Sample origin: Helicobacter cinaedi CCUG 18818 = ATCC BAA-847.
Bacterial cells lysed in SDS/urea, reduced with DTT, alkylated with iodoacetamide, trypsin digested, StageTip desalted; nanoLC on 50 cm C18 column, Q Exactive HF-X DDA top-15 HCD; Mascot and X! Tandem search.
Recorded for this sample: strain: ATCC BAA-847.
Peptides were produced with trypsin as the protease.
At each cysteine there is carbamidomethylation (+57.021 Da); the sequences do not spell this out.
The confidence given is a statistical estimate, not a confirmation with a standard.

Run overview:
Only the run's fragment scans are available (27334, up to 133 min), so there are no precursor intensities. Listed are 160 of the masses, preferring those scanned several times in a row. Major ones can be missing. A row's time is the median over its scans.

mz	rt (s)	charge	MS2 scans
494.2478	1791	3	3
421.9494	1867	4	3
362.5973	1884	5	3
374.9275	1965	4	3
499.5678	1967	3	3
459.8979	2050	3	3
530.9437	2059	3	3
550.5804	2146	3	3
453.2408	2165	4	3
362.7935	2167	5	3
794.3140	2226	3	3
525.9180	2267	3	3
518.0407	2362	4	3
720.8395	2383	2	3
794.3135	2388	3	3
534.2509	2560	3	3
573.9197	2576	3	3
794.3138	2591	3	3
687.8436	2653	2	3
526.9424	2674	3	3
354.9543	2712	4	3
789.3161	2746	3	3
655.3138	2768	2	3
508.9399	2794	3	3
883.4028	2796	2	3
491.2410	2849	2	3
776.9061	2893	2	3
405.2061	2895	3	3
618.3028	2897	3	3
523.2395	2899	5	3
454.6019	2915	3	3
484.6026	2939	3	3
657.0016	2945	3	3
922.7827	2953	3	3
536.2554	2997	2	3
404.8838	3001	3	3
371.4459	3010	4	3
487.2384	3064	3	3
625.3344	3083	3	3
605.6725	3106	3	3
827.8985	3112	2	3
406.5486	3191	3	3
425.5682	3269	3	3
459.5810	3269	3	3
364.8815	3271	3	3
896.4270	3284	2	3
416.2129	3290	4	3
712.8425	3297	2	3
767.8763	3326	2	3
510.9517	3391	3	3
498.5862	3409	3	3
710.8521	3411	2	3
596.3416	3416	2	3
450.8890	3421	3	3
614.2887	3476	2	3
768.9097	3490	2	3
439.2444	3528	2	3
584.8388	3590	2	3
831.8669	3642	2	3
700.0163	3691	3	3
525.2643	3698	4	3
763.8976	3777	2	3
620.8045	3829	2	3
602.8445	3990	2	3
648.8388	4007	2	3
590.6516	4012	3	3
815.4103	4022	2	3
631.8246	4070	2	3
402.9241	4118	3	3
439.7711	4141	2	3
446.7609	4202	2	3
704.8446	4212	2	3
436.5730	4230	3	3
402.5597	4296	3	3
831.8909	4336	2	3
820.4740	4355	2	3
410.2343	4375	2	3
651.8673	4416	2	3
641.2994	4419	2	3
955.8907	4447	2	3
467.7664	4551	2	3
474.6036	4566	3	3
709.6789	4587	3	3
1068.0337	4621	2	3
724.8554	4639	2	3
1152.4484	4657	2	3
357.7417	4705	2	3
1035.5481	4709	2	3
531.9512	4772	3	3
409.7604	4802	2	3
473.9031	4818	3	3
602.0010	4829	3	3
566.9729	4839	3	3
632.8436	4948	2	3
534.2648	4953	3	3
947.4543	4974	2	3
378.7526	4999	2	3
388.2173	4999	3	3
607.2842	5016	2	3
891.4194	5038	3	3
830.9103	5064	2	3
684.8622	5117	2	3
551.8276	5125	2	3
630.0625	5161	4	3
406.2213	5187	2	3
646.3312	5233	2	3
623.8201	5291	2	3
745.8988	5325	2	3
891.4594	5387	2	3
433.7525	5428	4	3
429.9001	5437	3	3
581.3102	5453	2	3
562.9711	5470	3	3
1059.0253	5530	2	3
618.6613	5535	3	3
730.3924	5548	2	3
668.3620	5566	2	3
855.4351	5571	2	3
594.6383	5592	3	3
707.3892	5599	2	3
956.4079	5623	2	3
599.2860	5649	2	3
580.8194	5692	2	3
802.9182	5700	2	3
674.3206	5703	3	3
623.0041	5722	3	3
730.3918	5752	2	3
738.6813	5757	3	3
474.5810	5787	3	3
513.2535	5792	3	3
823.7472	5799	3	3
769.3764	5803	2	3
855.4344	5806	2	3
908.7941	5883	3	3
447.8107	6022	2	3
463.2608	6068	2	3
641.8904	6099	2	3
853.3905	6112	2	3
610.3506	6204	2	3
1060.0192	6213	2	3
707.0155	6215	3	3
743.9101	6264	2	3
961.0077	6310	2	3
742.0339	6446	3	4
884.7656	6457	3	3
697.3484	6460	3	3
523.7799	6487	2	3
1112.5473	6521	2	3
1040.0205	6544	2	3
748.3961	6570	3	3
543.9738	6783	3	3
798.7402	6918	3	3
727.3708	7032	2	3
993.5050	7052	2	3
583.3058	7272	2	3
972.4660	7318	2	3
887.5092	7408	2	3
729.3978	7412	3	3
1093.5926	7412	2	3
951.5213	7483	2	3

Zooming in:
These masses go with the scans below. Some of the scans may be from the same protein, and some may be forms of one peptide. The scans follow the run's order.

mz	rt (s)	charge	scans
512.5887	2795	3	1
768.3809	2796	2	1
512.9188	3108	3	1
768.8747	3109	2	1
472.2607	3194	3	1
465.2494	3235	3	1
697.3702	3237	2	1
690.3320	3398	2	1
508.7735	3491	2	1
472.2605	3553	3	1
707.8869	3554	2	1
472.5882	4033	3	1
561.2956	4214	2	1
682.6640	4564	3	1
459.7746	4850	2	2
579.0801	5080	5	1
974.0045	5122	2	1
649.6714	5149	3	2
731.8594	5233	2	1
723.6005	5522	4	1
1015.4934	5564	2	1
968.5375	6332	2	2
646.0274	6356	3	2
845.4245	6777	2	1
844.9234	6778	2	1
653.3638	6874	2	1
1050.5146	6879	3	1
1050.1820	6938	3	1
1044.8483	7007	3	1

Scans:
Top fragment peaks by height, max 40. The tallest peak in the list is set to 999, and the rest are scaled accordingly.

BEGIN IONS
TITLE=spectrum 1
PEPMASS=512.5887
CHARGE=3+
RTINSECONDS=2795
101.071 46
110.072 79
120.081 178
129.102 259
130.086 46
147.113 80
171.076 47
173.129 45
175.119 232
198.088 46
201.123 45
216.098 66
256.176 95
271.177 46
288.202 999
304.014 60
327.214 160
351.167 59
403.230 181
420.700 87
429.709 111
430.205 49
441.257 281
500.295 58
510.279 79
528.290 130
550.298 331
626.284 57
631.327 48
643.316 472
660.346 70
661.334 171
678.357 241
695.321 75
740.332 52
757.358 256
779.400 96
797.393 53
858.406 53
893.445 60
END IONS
Call: RVANSDNTQFDLR
P(correct): 0.99
Fragment annotation: immonium Q = 101.071 | b2-NH3 2+ = 120.081 | y1 = 175.119 | NT-H2O internal = 198.088 | NT internal = 216.098 | b2 = 256.176 | y2-NH3 = 271.177 | y2 = 288.202 | b3 = 327.214 | y3 = 403.230 | b8-H2O 2+ = 420.700 | b8 2+ = 429.709 | b4 = 441.257 | a5 = 500.295 | b5-H2O = 510.279 | b5 = 528.290 | y4 = 550.298 | b6-NH3 = 626.284 | b6 = 643.316 | y5-H2O = 660.346 | y5-NH3 = 661.334 | y5 = 678.357 | b7-NH3 = 740.332 | b7 = 757.358 | y6 = 779.400 | b8 = 858.406 | y7 = 893.445

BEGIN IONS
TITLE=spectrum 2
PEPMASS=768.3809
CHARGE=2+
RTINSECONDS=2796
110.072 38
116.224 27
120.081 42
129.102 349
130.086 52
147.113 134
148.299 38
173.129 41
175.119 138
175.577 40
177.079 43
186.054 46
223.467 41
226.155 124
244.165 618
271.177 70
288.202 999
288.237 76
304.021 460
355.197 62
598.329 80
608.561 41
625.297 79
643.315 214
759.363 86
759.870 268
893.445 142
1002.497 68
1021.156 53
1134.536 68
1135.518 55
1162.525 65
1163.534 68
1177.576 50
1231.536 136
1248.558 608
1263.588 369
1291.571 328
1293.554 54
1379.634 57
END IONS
The same neutral mass as scan 1, in a different charge state and at about the same time. The peaks in common include scan 1's b6, y1, y2 and y7.
Call: RVANSDNTQFDLR
P(correct): 0.90
Fragment annotation: immonium F = 120.081 | y1 = 175.119 | y2-NH3 = 271.177 | y2 = 288.202 | b6 = 643.315 | parent-NH3 2+ = 759.870 | y7 = 893.445 | b11-NH3 = 1231.536 | b11 = 1248.558

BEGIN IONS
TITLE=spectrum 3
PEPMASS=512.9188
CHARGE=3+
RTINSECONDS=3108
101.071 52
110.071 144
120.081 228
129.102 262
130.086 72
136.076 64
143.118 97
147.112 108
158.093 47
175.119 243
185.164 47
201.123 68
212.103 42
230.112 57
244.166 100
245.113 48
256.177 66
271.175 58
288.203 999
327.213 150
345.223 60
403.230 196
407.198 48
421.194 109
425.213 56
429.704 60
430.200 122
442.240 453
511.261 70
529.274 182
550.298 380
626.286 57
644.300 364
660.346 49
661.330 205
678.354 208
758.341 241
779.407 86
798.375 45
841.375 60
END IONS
Compared with scan 2, this peptide measures about 0.99 Da heavier. Recurring here: scan 2's y1 and y2. Moved by the same mass: scan 2's b6 to 644.300.
Call: RVAN[Deamidated]SDNTQFDLR
P(correct): 0.99
Fragment annotation: immonium Q = 101.071 | b2-NH3 2+ = 120.081 | y1-NH3 = 158.093 | y1 = 175.119 | TQ-H2O internal = 212.103 | TQ internal = 230.112 | b2 = 256.177 | y2-NH3 = 271.175 | y2 = 288.203 | b3 = 327.213 | y3 = 403.230 | b8-H2O 2+ = 421.194 | b4-NH3 = 425.213 | b8 2+ = 430.200 | b4 = 442.240 | b5-H2O = 511.261 | b5 = 529.274 | y4 = 550.298 | b6-H2O = 626.286 | b6 = 644.300 | y5-H2O = 660.346 | y5-NH3 = 661.330 | y5 = 678.354 | b7 = 758.341 | y6 = 779.407 | b8-H2O = 841.375

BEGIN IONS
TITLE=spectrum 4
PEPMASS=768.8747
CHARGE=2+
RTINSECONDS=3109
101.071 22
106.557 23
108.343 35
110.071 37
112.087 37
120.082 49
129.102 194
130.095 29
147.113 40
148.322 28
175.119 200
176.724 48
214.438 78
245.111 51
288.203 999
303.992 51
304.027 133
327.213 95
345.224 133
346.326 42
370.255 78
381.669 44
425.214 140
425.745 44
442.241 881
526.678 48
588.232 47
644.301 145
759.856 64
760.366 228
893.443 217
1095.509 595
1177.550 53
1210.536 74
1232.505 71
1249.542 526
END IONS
The same neutral mass as scan 3, at another charge and at about the same time. Shared peaks include scan 3's b3, b4, b6, y1 and y2.
Call: RVAN[Deamidated]SDNTQFDLR
P(correct): 0.85
Fragment annotation: immonium Q = 101.071 | immonium R-NH3 = 112.087 | immonium F = 120.082 | y1 = 175.119 | y2 = 288.203 | b3 = 327.213 | b4-NH3 = 425.214 | b4 = 442.241 | b6 = 644.301 | parent-NH3 2+ = 760.366 | y7 = 893.443 | y9 = 1095.509 | y10 = 1210.536 | b11 = 1249.542

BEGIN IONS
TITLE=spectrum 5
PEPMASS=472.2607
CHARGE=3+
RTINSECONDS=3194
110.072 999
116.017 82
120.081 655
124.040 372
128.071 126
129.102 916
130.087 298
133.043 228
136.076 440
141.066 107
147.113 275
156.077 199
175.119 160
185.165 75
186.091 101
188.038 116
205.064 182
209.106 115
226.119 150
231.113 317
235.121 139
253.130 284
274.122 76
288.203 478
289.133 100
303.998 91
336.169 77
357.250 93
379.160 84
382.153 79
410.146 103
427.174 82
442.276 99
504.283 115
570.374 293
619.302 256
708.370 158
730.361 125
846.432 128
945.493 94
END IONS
Call: GGINKVNIDTDLR
P(correct): 0.90
Fragment annotation: y1 = 175.119 | y2 = 288.203 | y4 = 504.283 | y5 = 619.302 | y7 = 846.432 | y8 = 945.493

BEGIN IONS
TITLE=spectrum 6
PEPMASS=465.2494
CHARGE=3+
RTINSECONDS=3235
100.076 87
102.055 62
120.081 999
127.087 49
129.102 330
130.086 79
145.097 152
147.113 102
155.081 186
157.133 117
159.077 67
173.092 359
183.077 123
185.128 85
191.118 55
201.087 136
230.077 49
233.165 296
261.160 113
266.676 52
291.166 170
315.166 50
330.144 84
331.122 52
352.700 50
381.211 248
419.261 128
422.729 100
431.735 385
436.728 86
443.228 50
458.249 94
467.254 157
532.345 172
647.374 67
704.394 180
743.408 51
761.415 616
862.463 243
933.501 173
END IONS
Call: EAFLATGGDLKGSK
P(correct): 0.99
Fragment annotation: a1 = 102.055 | immonium F = 120.081 | y1-H2O = 129.102 | y1-NH3 = 130.086 | y1 = 147.113 | LA-CO internal = 157.133 | TG internal = 159.077 | a2 = 173.092 | b2-H2O = 183.077 | LA internal = 185.128 | b2 = 201.087 | GGD internal = 230.077 | FL-CO internal = 233.165 | FL internal = 261.160 | y5 2+ = 266.676 | y3 = 291.166 | b3-H2O = 330.144 | TGGD internal = 331.122 | y7 2+ = 352.700 | y8 2+ = 381.211 | y4 = 419.261 | y9-H2O 2+ = 422.729 | y9 2+ = 431.735 | b4-H2O = 443.228 | y10-H2O 2+ = 458.249 | y10 2+ = 467.254 | y5 = 532.345 | y6 = 647.374 | y7 = 704.394 | y8-H2O = 743.408 | y8 = 761.415 | y9 = 862.463 | y10 = 933.501

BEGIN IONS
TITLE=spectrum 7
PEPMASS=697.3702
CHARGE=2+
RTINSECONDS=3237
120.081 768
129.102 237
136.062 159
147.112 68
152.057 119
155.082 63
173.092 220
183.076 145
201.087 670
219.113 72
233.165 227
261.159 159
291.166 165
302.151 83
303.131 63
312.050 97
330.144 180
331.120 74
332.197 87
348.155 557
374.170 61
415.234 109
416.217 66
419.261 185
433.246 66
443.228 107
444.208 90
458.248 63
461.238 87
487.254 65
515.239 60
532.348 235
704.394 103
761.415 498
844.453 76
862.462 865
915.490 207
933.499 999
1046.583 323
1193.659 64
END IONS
Same neutral mass as scan 6, at another charge and at about the same time. Shared peaks include scan 6's y1, y3, y4, y5, y7, y8, y9 and y10.
Call: EAFLATGGDLKGSK
P(correct): 0.99
Fragment annotation: immonium F = 120.081 | y1-H2O = 129.102 | y1 = 147.112 | a2 = 173.092 | b2-H2O = 183.076 | b2 = 201.087 | AF internal = 219.113 | FL-CO internal = 233.165 | FL internal = 261.159 | y3 = 291.166 | b3-H2O = 330.144 | AFL internal = 332.197 | b3 = 348.155 | y4 = 419.261 | a4 = 433.246 | b4-H2O = 443.228 | y10-H2O 2+ = 458.248 | b4 = 461.238 | y5 = 532.348 | y7 = 704.394 | y8 = 761.415 | y9-H2O = 844.453 | y9 = 862.462 | y10-H2O = 915.490 | y10 = 933.499 | y11 = 1046.583 | y12 = 1193.659

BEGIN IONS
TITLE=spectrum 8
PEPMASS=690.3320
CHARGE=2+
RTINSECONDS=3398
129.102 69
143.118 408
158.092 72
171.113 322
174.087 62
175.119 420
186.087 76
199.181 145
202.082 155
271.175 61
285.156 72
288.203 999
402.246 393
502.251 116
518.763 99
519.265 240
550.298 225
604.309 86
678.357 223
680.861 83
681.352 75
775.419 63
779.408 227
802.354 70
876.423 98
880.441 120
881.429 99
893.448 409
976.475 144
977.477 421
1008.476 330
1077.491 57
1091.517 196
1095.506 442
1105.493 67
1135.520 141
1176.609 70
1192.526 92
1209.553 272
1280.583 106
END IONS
Relative to scan 1, this peptide measures about 156.09 Da lighter. Shared peaks include that scan's y1, y2, y4, y5, y6 and y7. Moved by the same mass: scan 1's b3 to 171.113 (b2 here), b4 to 285.156 (b3 here).
Call: VANSDNTQFDLR
P(correct): 0.99
Fragment annotation: a2 = 143.118 | y1-NH3 = 158.092 | b2 = 171.113 | NS-CO internal = 174.087 | y1 = 175.119 | AN internal = 186.087 | NS internal = 202.082 | y2-NH3 = 271.175 | b3 = 285.156 | y2 = 288.203 | y4 = 550.298 | y5 = 678.357 | y6 = 779.408 | y7-NH3 = 876.423 | y7 = 893.448 | y8 = 1008.476 | y9-H2O = 1077.491 | y9 = 1095.506 | y10-NH3 = 1192.526 | y10 = 1209.553 | y11 = 1280.583

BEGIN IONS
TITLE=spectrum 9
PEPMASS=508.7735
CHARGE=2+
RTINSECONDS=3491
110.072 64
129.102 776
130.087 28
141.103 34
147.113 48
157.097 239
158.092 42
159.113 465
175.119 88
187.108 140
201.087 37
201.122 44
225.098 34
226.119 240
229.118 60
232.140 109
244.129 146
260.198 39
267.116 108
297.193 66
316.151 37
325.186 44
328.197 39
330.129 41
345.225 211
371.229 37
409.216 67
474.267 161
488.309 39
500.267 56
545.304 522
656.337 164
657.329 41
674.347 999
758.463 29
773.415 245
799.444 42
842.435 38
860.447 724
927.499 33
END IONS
Call: GVSVEAELGR
P(correct): 0.99
Fragment annotation: a2 = 129.102 | b2 = 157.097 | y1-NH3 = 158.092 | VS-CO internal = 159.113 | y1 = 175.119 | VS internal = 187.108 | EA internal = 201.087 | VE-CO internal = 201.122 | b3-H2O = 226.119 | VE internal = 229.118 | y2 = 232.140 | b3 = 244.129 | SVE internal = 316.151 | b4-H2O = 325.186 | y3-NH3 = 328.197 | EAE internal = 330.129 | y3 = 345.225 | y4 = 474.267 | y5 = 545.304 | y6-H2O = 656.337 | y6 = 674.347 | y7 = 773.415 | y8 = 860.447

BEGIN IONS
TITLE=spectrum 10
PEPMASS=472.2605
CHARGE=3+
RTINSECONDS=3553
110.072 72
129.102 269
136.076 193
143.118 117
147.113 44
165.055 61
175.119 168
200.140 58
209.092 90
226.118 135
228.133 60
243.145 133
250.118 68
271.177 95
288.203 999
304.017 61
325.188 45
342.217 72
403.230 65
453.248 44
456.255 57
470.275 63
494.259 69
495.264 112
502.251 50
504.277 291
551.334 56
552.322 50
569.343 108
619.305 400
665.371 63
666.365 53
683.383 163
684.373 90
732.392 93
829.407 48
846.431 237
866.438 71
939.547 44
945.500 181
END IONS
Same precursor as scan 5, but 6 min later. Recurring here: that scan's y1, y2, y4, y5, y7 and y8.
Call: GGINKVNIDTDLR
P(correct): 0.99
Fragment annotation: y1 = 175.119 | a3 = 200.140 | b3 = 228.133 | NK internal = 243.145 | y2-NH3 = 271.177 | y2 = 288.203 | y3 = 403.230 | b5-NH3 = 453.248 | b9 2+ = 456.255 | b5 = 470.275 | y4 = 504.277 | b6-H2O = 551.334 | b6 = 569.343 | y5 = 619.305 | b7-H2O = 665.371 | b7 = 683.383 | y6 = 732.392 | y7-NH3 = 829.407 | y7 = 846.431 | y8 = 945.500

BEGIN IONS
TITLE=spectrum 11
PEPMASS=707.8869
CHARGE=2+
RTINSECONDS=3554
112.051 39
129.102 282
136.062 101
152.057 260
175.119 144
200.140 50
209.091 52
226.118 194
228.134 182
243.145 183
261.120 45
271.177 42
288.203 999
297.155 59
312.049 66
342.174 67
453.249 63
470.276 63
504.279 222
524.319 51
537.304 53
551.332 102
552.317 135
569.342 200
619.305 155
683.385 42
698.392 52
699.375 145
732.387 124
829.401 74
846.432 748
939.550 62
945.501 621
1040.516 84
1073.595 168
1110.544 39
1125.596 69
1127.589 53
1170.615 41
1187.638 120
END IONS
Same neutral mass as scan 10, in a different charge state and at about the same time. Recurring here: that scan's b7, y1, y2, y4, y5, y6, y7 and y8.
Call: GGINKVNIDTDLR
P(correct): 0.99
Fragment annotation: y1 = 175.119 | a3 = 200.140 | b3 = 228.134 | NK internal = 243.145 | y2-NH3 = 271.177 | y2 = 288.203 | b4 = 342.174 | b5-NH3 = 453.249 | b5 = 470.276 | y4 = 504.279 | y9 2+ = 537.304 | b6-H2O = 551.332 | b6-NH3 = 552.317 | b6 = 569.342 | y5 = 619.305 | b7 = 683.385 | parent-NH3 2+ = 699.375 | y6 = 732.387 | y7-NH3 = 829.401 | y7 = 846.432 | y8 = 945.501 | y9 = 1073.595 | b11-NH3 = 1110.544 | y10-NH3 = 1170.615 | y10 = 1187.638

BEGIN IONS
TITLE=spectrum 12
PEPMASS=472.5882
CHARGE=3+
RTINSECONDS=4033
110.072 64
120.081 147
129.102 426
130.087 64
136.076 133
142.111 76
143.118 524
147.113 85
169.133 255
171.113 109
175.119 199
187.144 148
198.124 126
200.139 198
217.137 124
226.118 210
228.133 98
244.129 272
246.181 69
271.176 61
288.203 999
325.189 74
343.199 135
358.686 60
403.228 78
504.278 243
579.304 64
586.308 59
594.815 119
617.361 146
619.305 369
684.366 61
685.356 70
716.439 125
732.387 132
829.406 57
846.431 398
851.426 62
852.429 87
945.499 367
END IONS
Against scan 5, this peptide measures about 0.98 Da heavier. The peaks in common include scan 5's y1, y2, y4, y5, y7 and y8.
Call: GGIN[Deamidated]KVNIDTDLR
P(correct): 0.85
Fragment annotation: GI-CO internal = 143.118 | GI internal = 171.113 | y1 = 175.119 | a3 = 200.139 | b3 = 228.133 | y4-NH3 2+ = 244.129 | y2-NH3 = 271.176 | y2 = 288.203 | N[Deamidated]KV internal = 343.199 | y3 = 403.228 | y4 = 504.278 | y10 2+ = 594.815 | y5 = 619.305 | b7 = 684.366 | y6 = 732.387 | y7-NH3 = 829.406 | y7 = 846.431 | y8 = 945.499

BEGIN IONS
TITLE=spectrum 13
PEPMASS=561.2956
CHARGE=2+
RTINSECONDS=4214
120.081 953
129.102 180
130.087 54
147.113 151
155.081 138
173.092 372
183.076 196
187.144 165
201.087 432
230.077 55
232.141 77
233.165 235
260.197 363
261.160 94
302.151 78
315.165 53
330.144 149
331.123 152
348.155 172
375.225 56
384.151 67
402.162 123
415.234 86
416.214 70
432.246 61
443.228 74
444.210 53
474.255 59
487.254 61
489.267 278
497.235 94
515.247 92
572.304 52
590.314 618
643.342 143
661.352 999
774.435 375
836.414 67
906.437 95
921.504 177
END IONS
Compared with scan 7, this peptide measures about 272.15 Da lighter. Shared peaks include scan 7's b2, b3 and y1. Shifted by that mass: that scan's y5 to 260.197 (y2 here), y7 to 432.246 (y4 here), y8 to 489.267 (y5 here), y9 to 590.314 (y6 here), y10 to 661.352 (y7 here).
Call: EAFLATGGDLK
P(correct): 0.99
Fragment annotation: immonium F = 120.081 | y1-H2O = 129.102 | y1-NH3 = 130.087 | y1 = 147.113 | a2 = 173.092 | b2-H2O = 183.076 | b2 = 201.087 | GGD internal = 230.077 | FL-CO internal = 233.165 | y2 = 260.197 | FL internal = 261.160 | b3-H2O = 330.144 | TGGD internal = 331.123 | b3 = 348.155 | y3 = 375.225 | y4 = 432.246 | b4-H2O = 443.228 | y5 = 489.267 | y6-H2O = 572.304 | y6 = 590.314 | y7-H2O = 643.342 | y7 = 661.352 | y8 = 774.435 | y9 = 921.504

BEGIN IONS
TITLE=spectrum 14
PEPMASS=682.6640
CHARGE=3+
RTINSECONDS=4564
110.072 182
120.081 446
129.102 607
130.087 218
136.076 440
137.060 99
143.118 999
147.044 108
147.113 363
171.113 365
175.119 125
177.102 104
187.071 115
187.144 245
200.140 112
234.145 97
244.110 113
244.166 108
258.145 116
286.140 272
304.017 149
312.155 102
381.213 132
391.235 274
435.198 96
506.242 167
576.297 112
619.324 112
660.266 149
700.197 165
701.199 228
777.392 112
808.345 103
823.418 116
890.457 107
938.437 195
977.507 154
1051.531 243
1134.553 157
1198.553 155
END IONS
Call: AVDAGFTSVM[Oxidation]IDASHHPFK
P(correct): 0.90
Fragment annotation: immonium H = 110.072 | immonium F = 120.081 | y1-H2O = 129.102 | y1-NH3 = 130.087 | a2 = 143.118 | y1 = 147.113 | b2 = 171.113 | DA internal = 187.071 | a3 = 258.145 | b3 = 286.140 | y3 = 391.235 | y7 = 823.418 | y8 = 938.437 | y9 = 1051.531 | y10 = 1198.553

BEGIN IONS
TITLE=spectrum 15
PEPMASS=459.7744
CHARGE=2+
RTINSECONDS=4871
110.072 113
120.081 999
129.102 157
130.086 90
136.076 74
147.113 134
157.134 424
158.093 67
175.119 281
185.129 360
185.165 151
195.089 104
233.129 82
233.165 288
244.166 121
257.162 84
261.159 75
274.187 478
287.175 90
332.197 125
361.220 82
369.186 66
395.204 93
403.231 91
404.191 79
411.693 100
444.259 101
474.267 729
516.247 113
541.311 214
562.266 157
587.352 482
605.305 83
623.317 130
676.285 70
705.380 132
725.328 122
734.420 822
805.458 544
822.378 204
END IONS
Call: IAFIAEVR
P(correct): 0.99
Fragment annotation: immonium F = 120.081 | a2 = 157.134 | y1-NH3 = 158.093 | y1 = 175.119 | b2 = 185.129 | FI-CO internal = 233.165 | y2-NH3 = 257.162 | FI internal = 261.159 | y2 = 274.187 | b3 = 332.197 | y3 = 403.231 | y4 = 474.267 | y5 = 587.352 | y6 = 734.420 | y7 = 805.458

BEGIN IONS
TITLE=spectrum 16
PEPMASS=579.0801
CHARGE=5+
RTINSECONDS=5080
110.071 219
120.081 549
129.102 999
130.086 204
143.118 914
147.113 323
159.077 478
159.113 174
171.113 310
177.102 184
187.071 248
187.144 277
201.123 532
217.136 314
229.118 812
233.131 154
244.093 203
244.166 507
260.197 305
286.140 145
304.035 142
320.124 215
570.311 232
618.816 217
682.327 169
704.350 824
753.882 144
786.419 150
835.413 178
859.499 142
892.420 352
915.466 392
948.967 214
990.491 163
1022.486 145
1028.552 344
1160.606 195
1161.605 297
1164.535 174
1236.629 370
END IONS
Against scan 14, this peptide measures about 845.39 Da heavier. Recurring here: that scan's b2, b3 and y1. Moved by the same mass: scan 14's y3 to 1236.629 (y10 here).
Call: AVDAGFTSVM[Oxidation]IDASHHPFKENLEMTK
P(correct): 0.90
Fragment annotation: immonium H = 110.071 | immonium F = 120.081 | y1-H2O = 129.102 | y1-NH3 = 130.086 | a2 = 143.118 | y1 = 147.113 | b2 = 171.113 | DAG internal = 244.093 | b3 = 286.140 | y10 2+ = 618.816 | y15 2+ = 892.420 | y16 2+ = 948.967 | y17-CH4SO 2+ = 990.491 | y17 2+ = 1022.486 | y10 = 1236.629

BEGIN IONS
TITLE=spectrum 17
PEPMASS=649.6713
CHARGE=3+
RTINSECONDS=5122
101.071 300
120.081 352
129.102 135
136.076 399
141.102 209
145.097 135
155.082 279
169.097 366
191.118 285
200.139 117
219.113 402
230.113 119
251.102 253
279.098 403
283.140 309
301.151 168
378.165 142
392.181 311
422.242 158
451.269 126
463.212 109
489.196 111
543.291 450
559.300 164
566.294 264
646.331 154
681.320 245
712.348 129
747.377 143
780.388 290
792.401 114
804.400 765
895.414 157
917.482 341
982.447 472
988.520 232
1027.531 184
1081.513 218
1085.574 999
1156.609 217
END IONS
Call: ATQVDYLAPAIGTSHGAFK
P(correct): 0.99
Fragment annotation: immonium Q = 101.071 | immonium F = 120.081 | y1-H2O = 129.102 | immonium Y = 136.076 | AP-CO internal = 141.102 | a2 = 145.097 | b2-H2O = 155.082 | AP internal = 169.097 | AF-CO internal = 191.118 | AF internal = 219.113 | TQ internal = 230.113 | DY-CO internal = 251.102 | DY internal = 279.098 | b3-H2O = 283.140 | b3 = 301.151 | VDY internal = 378.165 | DYL internal = 392.181 | y4 = 422.242 | y11 2+ = 543.291 | y5 = 559.300 | y6 = 646.331 | y7 = 747.377 | y8 = 804.400 | y9 = 917.482 | y10 = 988.520 | y11 = 1085.574 | y12 = 1156.609

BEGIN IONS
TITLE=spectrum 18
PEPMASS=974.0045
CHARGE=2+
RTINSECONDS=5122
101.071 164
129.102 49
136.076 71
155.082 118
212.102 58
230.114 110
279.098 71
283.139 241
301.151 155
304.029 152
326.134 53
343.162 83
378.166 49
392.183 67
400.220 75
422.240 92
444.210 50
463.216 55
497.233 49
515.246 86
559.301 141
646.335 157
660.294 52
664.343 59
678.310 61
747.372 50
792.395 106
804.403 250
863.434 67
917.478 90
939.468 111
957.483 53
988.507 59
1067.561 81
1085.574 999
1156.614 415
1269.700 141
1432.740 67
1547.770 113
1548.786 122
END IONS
The same neutral mass as scan 17, at another charge and at about the same time. The peaks in common include scan 17's y5, y6, y7, y8, y9, y10, y11 and y12.
Call: ATQVDYLAPAIGTSHGAFK
P(correct): 0.99
Fragment annotation: immonium Q = 101.071 | y1-H2O = 129.102 | immonium Y = 136.076 | b2-H2O = 155.082 | TQ-H2O internal = 212.102 | TQ internal = 230.114 | DY internal = 279.098 | b3-H2O = 283.139 | b3 = 301.151 | QVD internal = 343.162 | VDY internal = 378.166 | DYL internal = 392.183 | b4 = 400.220 | y4 = 422.240 | TQVD internal = 444.210 | DYLA internal = 463.216 | b5-H2O = 497.233 | b5 = 515.246 | y5 = 559.301 | y6 = 646.335 | b6-H2O = 660.294 | b6 = 678.310 | y7 = 747.372 | y8 = 804.403 | y9 = 917.478 | y10 = 988.507 | y11-H2O = 1067.561 | y11 = 1085.574 | y12 = 1156.614 | y13 = 1269.700 | y14 = 1432.740 | y15 = 1547.770 | y15 iso1 = 1548.786

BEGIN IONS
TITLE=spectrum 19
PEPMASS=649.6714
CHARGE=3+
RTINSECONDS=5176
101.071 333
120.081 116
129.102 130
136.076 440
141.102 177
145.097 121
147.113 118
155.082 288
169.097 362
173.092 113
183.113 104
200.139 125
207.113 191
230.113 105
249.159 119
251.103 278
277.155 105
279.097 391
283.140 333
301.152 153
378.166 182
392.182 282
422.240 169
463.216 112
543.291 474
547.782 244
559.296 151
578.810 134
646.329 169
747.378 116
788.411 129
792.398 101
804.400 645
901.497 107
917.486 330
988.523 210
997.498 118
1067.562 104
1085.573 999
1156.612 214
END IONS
Same precursor as scan 17. The peaks in common include scan 17's y6, y7, y8, y9, y10, y11, y11 2+ and y12.
Call: ATQVDYLAPAIGTSHGAFK
P(correct): 0.99
Fragment annotation: immonium Q = 101.071 | immonium F = 120.081 | y1-H2O = 129.102 | immonium Y = 136.076 | AP-CO internal = 141.102 | a2 = 145.097 | y1 = 147.113 | b2-H2O = 155.082 | AP internal = 169.097 | b2 = 173.092 | y3 2+ = 183.113 | TQ internal = 230.113 | DY-CO internal = 251.103 | y2-NH3 = 277.155 | DY internal = 279.097 | b3-H2O = 283.140 | b3 = 301.152 | VDY internal = 378.166 | DYL internal = 392.182 | y4 = 422.240 | DYLA internal = 463.216 | y11 2+ = 543.291 | y5 = 559.296 | y12 2+ = 578.810 | y6 = 646.329 | y7 = 747.378 | y8 = 804.400 | y9 = 917.486 | y10 = 988.523 | y11-H2O = 1067.562 | y11 = 1085.573 | y12 = 1156.612

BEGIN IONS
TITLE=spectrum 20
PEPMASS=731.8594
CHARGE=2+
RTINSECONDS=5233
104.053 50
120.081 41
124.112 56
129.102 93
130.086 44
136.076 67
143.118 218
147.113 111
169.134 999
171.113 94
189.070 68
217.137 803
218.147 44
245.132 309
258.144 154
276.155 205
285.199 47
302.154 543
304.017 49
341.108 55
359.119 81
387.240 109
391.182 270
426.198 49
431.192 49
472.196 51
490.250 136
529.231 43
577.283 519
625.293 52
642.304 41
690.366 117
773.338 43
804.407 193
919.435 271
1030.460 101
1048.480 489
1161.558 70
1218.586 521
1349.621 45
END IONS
Call: LMGIEDNISVDEK
P(correct): 0.99
Fragment annotation: immonium M = 104.053 | y1-H2O = 129.102 | y1-NH3 = 130.086 | GI-CO internal = 143.118 | y1 = 147.113 | GI internal = 171.113 | MG internal = 189.070 | a2 = 217.137 | b2 = 245.132 | y2-H2O = 258.144 | y2 = 276.155 | b3 = 302.154 | EDN-H2O internal = 341.108 | EDN internal = 359.119 | y3 = 391.182 | y4 = 490.250 | y5 = 577.283 | y6 = 690.366 | y7 = 804.407 | y8 = 919.435 | y9-H2O = 1030.460 | y9 = 1048.480 | y10 = 1161.558 | y11 = 1218.586 | y12 = 1349.621

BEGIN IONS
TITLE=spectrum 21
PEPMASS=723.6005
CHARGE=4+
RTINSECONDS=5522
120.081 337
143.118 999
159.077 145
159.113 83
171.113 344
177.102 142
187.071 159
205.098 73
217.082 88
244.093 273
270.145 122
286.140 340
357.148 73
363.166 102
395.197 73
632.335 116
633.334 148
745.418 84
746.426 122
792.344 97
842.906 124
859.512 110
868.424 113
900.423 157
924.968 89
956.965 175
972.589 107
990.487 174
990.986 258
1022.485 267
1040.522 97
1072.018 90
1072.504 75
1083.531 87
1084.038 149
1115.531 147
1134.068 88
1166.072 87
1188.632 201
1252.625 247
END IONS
The same neutral mass as scan 16, at another charge, but 7 min later. A modification may sit on another residue here, which would move the fragments between the two sites. Recurring here: that scan's b2, b3 and y17 2+.
Call: AVDAGFTSVMIDASHHPFKENLEM[Oxidation]TK
P(correct): 0.90
Fragment annotation: immonium F = 120.081 | a2 = 143.118 | AS internal = 159.077 | b2 = 171.113 | GF-CO internal = 177.102 | DA internal = 187.071 | GF internal = 205.098 | EN internal = 244.093 | b3 = 286.140 | y3 = 395.197 | y14 2+ = 842.906 | y15-CH4SO 2+ = 868.424 | y15 2+ = 900.423 | y16-CH4SO 2+ = 924.968 | y16 2+ = 956.965 | y8-H2O = 990.487 | y17 2+ = 1022.485 | y18 2+ = 1072.018 | y19-CH4SO 2+ = 1083.531 | y19-CH4SO 2+ iso1 = 1084.038 | y19 2+ = 1115.531 | y10-CH4SO = 1188.632 | y10 = 1252.625

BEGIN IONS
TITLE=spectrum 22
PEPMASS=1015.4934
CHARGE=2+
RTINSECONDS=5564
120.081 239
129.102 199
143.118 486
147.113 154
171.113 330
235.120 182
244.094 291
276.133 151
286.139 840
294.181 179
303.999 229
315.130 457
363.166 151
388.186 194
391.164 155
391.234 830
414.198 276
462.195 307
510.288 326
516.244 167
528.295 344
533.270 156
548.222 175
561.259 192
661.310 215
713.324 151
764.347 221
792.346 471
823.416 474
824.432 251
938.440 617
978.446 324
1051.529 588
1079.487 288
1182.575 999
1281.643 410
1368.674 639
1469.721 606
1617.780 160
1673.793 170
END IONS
Against scan 14, the neutral mass is about 16.00 Da lighter. Shared peaks include that scan's b2, b3, y1, y3, y7, y8 and y9. Shifted by that mass: scan 14's y10 to 1182.575.
Call: AVDAGFTSVMIDASHHPFK
P(correct): 0.99
Fragment annotation: immonium F = 120.081 | y1-H2O = 129.102 | a2 = 143.118 | y1 = 147.113 | b2 = 171.113 | HP internal = 235.120 | DAG internal = 244.094 | AGF internal = 276.133 | b3 = 286.139 | y2 = 294.181 | DAGF internal = 391.164 | y3 = 391.234 | b5 = 414.198 | y4 = 528.295 | y7 = 823.416 | y8 = 938.440 | y9 = 1051.529 | y10 = 1182.575 | y11 = 1281.643 | y12 = 1368.674 | y13 = 1469.721 | y15 = 1673.793

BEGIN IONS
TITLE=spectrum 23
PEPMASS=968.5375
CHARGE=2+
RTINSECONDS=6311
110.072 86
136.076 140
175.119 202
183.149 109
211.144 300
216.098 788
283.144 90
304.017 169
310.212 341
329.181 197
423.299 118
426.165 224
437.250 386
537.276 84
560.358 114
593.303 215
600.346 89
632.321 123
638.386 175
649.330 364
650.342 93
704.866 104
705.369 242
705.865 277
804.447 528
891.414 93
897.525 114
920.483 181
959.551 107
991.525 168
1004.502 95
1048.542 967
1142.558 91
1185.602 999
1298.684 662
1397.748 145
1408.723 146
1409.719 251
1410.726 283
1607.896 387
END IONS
Call: TNIPLVLHGASAIPDYVR
P(correct): 0.99
Fragment annotation: immonium H = 110.072 | immonium Y = 136.076 | y1 = 175.119 | IP-CO internal = 183.149 | IP internal = 211.144 | b2 = 216.098 | PLV internal = 310.212 | b3 = 329.181 | IPLV internal = 423.299 | y3 = 437.250 | PLVLH internal = 560.358 | y11 2+ = 593.303 | b6 = 638.386 | y5 = 649.330 | y15 2+ = 804.447 | y8 = 920.483 | y9 = 991.525 | y10 = 1048.542 | y11 = 1185.602 | y12 = 1298.684 | y13 = 1397.748 | y15 = 1607.896

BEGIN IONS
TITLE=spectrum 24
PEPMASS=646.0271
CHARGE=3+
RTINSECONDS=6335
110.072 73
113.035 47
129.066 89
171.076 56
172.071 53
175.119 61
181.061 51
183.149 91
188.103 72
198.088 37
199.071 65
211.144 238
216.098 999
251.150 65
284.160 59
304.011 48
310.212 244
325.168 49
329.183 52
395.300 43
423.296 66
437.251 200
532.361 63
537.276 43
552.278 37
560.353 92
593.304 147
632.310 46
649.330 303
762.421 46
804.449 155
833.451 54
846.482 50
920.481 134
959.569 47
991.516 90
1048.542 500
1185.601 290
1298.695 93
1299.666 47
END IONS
Same neutral mass as scan 23, in a different charge state and at about the same time. Shared peaks include that scan's y5, y8, y9, y10, y11, y11 2+, y12 and y15 2+.
Call: TNIPLVLHGASAIPDYVR
P(correct): 0.99
Fragment annotation: immonium H = 110.072 | GA internal = 129.066 | y1 = 175.119 | IP-CO internal = 183.149 | a2 = 188.103 | b2-H2O = 198.088 | b2-NH3 = 199.071 | IP internal = 211.144 | b2 = 216.098 | LH internal = 251.150 | PLV internal = 310.212 | y5 2+ = 325.168 | b3 = 329.183 | IPLV internal = 423.296 | y3 = 437.251 | y4 = 552.278 | PLVLH internal = 560.353 | y11 2+ = 593.304 | y5-NH3 = 632.310 | y5 = 649.330 | y6 = 762.421 | y15 2+ = 804.449 | y7 = 833.451 | y8 = 920.481 | y9 = 991.516 | y10 = 1048.542 | y11 = 1185.601 | y12 = 1298.695

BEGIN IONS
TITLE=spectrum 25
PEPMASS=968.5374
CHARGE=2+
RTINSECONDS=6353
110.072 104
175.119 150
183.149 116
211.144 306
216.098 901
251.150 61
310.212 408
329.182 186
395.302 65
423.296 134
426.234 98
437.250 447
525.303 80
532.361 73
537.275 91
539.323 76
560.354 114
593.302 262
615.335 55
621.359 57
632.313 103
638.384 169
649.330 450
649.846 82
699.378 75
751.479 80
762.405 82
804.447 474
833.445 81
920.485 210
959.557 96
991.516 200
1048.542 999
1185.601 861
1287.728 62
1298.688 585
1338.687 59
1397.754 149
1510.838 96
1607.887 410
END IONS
Same precursor as scan 23. Shared peaks include that scan's y9, y10, y11, y11 2+, y12, y13, y15 and y15 2+.
Call: TNIPLVLHGASAIPDYVR
P(correct): 0.99
Fragment annotation: immonium H = 110.072 | y1 = 175.119 | IP-CO internal = 183.149 | IP internal = 211.144 | b2 = 216.098 | LH internal = 251.150 | PLV internal = 310.212 | b3 = 329.182 | IPLV internal = 423.296 | b4 = 426.234 | y3 = 437.250 | b5 = 539.323 | PLVLH internal = 560.354 | y11 2+ = 593.302 | b6-NH3 = 621.359 | b6 = 638.384 | y5 = 649.330 | y12 2+ = 649.846 | y13 2+ = 699.378 | b7 = 751.479 | y6 = 762.405 | y15 2+ = 804.447 | y7 = 833.445 | y8 = 920.485 | y9 = 991.516 | y10 = 1048.542 | y11 = 1185.601 | b13 = 1287.728 | y12 = 1298.688 | y13 = 1397.754 | y14 = 1510.838 | y15 = 1607.887

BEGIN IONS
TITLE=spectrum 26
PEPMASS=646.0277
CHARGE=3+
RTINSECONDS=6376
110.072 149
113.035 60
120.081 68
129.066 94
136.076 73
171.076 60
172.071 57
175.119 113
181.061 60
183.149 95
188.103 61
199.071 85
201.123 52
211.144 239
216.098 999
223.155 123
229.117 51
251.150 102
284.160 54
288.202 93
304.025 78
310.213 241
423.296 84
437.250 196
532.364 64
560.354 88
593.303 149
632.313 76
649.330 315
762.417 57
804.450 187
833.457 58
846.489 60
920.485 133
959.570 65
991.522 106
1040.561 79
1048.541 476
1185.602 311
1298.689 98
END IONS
Same neutral mass as scan 23, at another charge. The peaks in common include that scan's y5, y8, y9, y10, y11, y11 2+, y12 and y15 2+.
Call: TNIPLVLHGASAIPDYVR
P(correct): 0.99
Fragment annotation: immonium H = 110.072 | GA internal = 129.066 | immonium Y = 136.076 | y1 = 175.119 | IP-CO internal = 183.149 | a2 = 188.103 | b2-NH3 = 199.071 | IP internal = 211.144 | b2 = 216.098 | LH-CO internal = 223.155 | LH internal = 251.150 | PLV internal = 310.213 | IPLV internal = 423.296 | y3 = 437.250 | PLVLH internal = 560.354 | y11 2+ = 593.303 | y5 = 649.330 | y6 = 762.417 | y15 2+ = 804.450 | y7 = 833.457 | y8 = 920.485 | y9 = 991.522 | y10 = 1048.541 | y11 = 1185.602 | y12 = 1298.689

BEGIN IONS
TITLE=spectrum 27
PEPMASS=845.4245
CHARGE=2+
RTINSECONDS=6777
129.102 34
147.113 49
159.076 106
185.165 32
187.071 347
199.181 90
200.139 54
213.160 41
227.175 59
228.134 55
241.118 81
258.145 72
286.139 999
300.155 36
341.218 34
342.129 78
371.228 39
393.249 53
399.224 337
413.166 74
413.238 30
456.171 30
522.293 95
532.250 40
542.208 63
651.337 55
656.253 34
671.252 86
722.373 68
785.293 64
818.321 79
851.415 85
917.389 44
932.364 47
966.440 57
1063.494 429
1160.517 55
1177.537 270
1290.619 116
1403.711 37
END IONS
Call: DAVLINPDEAEEFVK at M+1
P(correct): 0.99
Fragment annotation: y1-H2O = 129.102 | y1 = 147.113 | a2 = 159.076 | VL-CO internal = 185.165 | b2 = 187.071 | LI-CO internal = 199.181 | IN-CO internal = 200.139 | VL internal = 213.160 | LI internal = 227.175 | IN internal = 228.134 | a3 = 258.145 | b3 = 286.139 | LIN internal = 341.218 | PDE internal = 342.129 | a4 = 371.228 | y3 = 393.249 | b4 = 399.224 | PDEA internal = 413.166 | NPDE internal = 456.171 | y4 = 522.293 | y9 2+ = 532.250 | PDEAE internal = 542.208 | y5 = 651.337 | PDEAEE internal = 671.252 | y6 = 722.373 | y7 = 851.415 | y8 = 966.440 | y9 = 1063.494 | y10-NH3 = 1160.517 | y10 = 1177.537 | y11 = 1290.619 | y12 = 1403.711

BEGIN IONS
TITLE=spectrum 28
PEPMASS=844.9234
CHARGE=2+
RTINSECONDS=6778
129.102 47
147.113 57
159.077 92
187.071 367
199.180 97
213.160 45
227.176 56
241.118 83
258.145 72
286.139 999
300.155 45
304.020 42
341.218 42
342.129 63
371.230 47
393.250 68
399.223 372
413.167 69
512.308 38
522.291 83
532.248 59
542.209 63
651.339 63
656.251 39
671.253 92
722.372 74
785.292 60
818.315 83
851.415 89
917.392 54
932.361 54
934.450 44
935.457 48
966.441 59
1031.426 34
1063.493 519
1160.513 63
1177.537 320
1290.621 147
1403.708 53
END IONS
Call: DAVLINPDEAEEFVK
P(correct): 0.99
Fragment annotation: y1-H2O = 129.102 | y1 = 147.113 | a2 = 159.077 | b2 = 187.071 | LI-CO internal = 199.180 | VL internal = 213.160 | LI internal = 227.176 | a3 = 258.145 | b3 = 286.139 | LIN internal = 341.218 | PDE internal = 342.129 | a4 = 371.230 | y3 = 393.250 | b4 = 399.223 | PDEA internal = 413.167 | b5 = 512.308 | y4 = 522.291 | y9 2+ = 532.248 | PDEAE internal = 542.209 | y5 = 651.339 | PDEAEE internal = 671.253 | y6 = 722.372 | y7 = 851.415 | y8 = 966.441 | y9 = 1063.493 | y10-NH3 = 1160.513 | y10 = 1177.537 | y11 = 1290.621 | y12 = 1403.708

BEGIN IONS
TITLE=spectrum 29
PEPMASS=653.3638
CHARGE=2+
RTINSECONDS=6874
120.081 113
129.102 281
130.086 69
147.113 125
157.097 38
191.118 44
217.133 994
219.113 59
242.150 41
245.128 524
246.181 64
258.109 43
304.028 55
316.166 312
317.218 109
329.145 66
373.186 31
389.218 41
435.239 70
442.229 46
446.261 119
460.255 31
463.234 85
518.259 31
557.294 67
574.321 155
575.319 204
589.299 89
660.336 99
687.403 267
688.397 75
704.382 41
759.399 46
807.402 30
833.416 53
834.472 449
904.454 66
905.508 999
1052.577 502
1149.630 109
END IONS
Call: GVPFAFLQEAVK
P(correct): 0.99
Fragment annotation: immonium F = 120.081 | a2 = 129.102 | y1-NH3 = 130.086 | y1 = 147.113 | b2 = 157.097 | FA-CO internal = 191.118 | PF-CO internal = 217.133 | FA internal = 219.113 | LQ internal = 242.150 | PF internal = 245.128 | y2 = 246.181 | QE internal = 258.109 | PFA internal = 316.166 | y3 = 317.218 | QEA internal = 329.145 | FLQ internal = 389.218 | LQEA internal = 442.229 | y4 = 446.261 | AFLQ internal = 460.255 | PFAF internal = 463.234 | FLQE internal = 518.259 | y5-NH3 = 557.294 | y5 = 574.321 | y10 2+ = 575.319 | y6 = 687.403 | PFAFLQ internal = 704.382 | y7 = 834.472 | y8 = 905.508 | y9 = 1052.577 | y10 = 1149.630

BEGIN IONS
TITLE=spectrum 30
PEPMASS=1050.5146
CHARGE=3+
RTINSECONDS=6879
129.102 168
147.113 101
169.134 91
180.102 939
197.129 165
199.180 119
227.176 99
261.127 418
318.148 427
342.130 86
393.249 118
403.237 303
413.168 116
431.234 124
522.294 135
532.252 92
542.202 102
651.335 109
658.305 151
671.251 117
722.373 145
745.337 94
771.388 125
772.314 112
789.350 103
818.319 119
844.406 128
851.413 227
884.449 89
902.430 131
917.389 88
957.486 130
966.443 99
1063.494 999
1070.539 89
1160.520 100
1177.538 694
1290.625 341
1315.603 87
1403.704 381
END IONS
Call: LM[Oxidation]GIEDNISVDEKDAVLINPDEAEEFVK at M+1
P(correct): 0.99
Fragment annotation: y1-H2O = 129.102 | y1 = 147.113 | y3 2+ = 197.129 | LI-CO internal = 199.180 | LI internal = 227.176 | b2 = 261.127 | b3 = 318.148 | PDE internal = 342.130 | y3 = 393.249 | a4 = 403.237 | PDEA internal = 413.168 | b4 = 431.234 | y4 = 522.294 | y9 2+ = 532.252 | y5 = 651.335 | PDEAEE internal = 671.251 | y6 = 722.373 | b7-NH3 = 772.314 | b7 = 789.350 | y7 = 851.413 | b8 = 902.430 | y8 = 966.443 | y9 = 1063.494 | y10-NH3 = 1160.520 | y10 = 1177.538 | y11 = 1290.625 | y12 = 1403.704

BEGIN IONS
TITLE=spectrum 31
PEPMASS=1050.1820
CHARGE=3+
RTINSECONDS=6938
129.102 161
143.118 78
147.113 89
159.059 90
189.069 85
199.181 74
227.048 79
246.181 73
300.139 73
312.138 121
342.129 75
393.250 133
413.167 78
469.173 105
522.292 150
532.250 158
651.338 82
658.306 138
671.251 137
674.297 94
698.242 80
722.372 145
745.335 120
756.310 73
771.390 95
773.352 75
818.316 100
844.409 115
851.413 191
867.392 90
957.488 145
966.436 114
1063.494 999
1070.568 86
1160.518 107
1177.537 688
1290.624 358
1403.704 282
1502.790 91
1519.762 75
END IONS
Relative to scan 28, the neutral mass is about 1459.69 Da heavier. The peaks in common include scan 28's y6, y7, y8, y9, y9 2+, y10, y11 and y12.
Call: LM[Oxidation]GIEDNISVDEKDAVLINPDEAEEFVK
P(correct): 0.90
Fragment annotation: y1-H2O = 129.102 | y1 = 147.113 | y2 = 246.181 | b3-H2O = 300.139 | PDE internal = 342.129 | y3 = 393.250 | PDEA internal = 413.167 | y4 = 522.292 | y9 2+ = 532.250 | y5 = 651.338 | PDEAEE internal = 671.251 | y6 = 722.372 | y7 = 851.413 | y8 = 966.436 | y9 = 1063.494 | y10-NH3 = 1160.518 | y10 = 1177.537 | y11 = 1290.624 | y12 = 1403.704

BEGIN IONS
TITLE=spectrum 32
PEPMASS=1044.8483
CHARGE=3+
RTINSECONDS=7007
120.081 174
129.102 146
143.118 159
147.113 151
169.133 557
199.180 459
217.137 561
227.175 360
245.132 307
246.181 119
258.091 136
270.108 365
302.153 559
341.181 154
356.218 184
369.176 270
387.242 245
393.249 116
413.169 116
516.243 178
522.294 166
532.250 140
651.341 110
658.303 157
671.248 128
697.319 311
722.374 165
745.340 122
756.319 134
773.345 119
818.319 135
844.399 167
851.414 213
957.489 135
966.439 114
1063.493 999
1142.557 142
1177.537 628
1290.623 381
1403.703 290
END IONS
Against scan 31, the neutral mass is about 16.00 Da lighter. Shared peaks include that scan's y6, y7, y8, y9, y9 2+, y10, y11 and y12.
Call: LMGIEDNISVDEKDAVLINPDEAEEFVK
P(correct): 0.99
Fragment annotation: immonium F = 120.081 | y1-H2O = 129.102 | y1 = 147.113 | LI-CO internal = 199.180 | a2 = 217.137 | LI internal = 227.175 | b2 = 245.132 | y2 = 246.181 | b3 = 302.153 | y3 = 393.249 | PDEA internal = 413.169 | y4 = 522.294 | y9 2+ = 532.250 | y5 = 651.341 | PDEAEE internal = 671.248 | y6 = 722.374 | b7-NH3 = 756.319 | b7 = 773.345 | y7 = 851.414 | y8 = 966.439 | y9 = 1063.493 | y10 = 1177.537 | y11 = 1290.623 | y12 = 1403.703

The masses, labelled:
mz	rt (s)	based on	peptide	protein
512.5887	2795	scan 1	RVANSDNTQFDLR	fba
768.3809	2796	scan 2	RVANSDNTQFDLR	fba
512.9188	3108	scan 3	RVAN[Deamidated]SDNTQFDLR	fba
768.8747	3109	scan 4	RVAN[Deamidated]SDNTQFDLR	fba
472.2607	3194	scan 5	GGINKVNIDTDLR	fba
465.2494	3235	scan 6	EAFLATGGDLKGSK	fba
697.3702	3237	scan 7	EAFLATGGDLKGSK	fba
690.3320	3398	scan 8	VANSDNTQFDLR	fba
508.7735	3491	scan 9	GVSVEAELGR	fba
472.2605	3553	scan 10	GGINKVNIDTDLR	fba
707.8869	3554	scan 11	GGINKVNIDTDLR	fba
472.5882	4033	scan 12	GGIN[Deamidated]KVNIDTDLR	fba
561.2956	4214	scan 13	EAFLATGGDLK	fba
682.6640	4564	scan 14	AVDAGFTSVM[Oxidation]IDASHHPFK	fba
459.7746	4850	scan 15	IAFIAEVR	fba
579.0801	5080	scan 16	AVDAGFTSVM[Oxidation]IDASHHPFKENLEMTK	fba
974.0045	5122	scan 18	ATQVDYLAPAIGTSHGAFK	fba
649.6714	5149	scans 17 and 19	ATQVDYLAPAIGTSHGAFK	fba
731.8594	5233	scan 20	LMGIEDNISVDEK	fba
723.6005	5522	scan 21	AVDAGFTSVMIDASHHPFKENLEM[Oxidation]TK	fba
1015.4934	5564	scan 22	AVDAGFTSVMIDASHHPFK	fba
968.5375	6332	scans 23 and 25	TNIPLVLHGASAIPDYVR	fba
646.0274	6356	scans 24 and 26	TNIPLVLHGASAIPDYVR	fba
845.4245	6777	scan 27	DAVLINPDEAEEFVK at M+1	fba
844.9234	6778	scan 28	DAVLINPDEAEEFVK	fba
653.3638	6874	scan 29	GVPFAFLQEAVK	fba
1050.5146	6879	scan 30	LM[Oxidation]GIEDNISVDEKDAVLINPDEAEEFVK at M+1	fba
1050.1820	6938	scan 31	LM[Oxidation]GIEDNISVDEKDAVLINPDEAEEFVK	fba
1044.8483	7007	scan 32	LMGIEDNISVDEKDAVLINPDEAEEFVK	fba

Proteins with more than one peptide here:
- Scans 1, 2, 3, 4, 5, 6, 7, 8, 9, 10, 11, 12, 13, 14, 15, 16, 17, 18, 19, 20, 21, 22, 23, 24, 25, 26, 27, 28, 29, 30, 31 and 32: 15 peptides of Fructose-1,6-bisphosphate aldolase, class II (fba, A0ABN0BAG8). These scans cover residues 93-118, 128-184 and 203-280 of its 307 residues.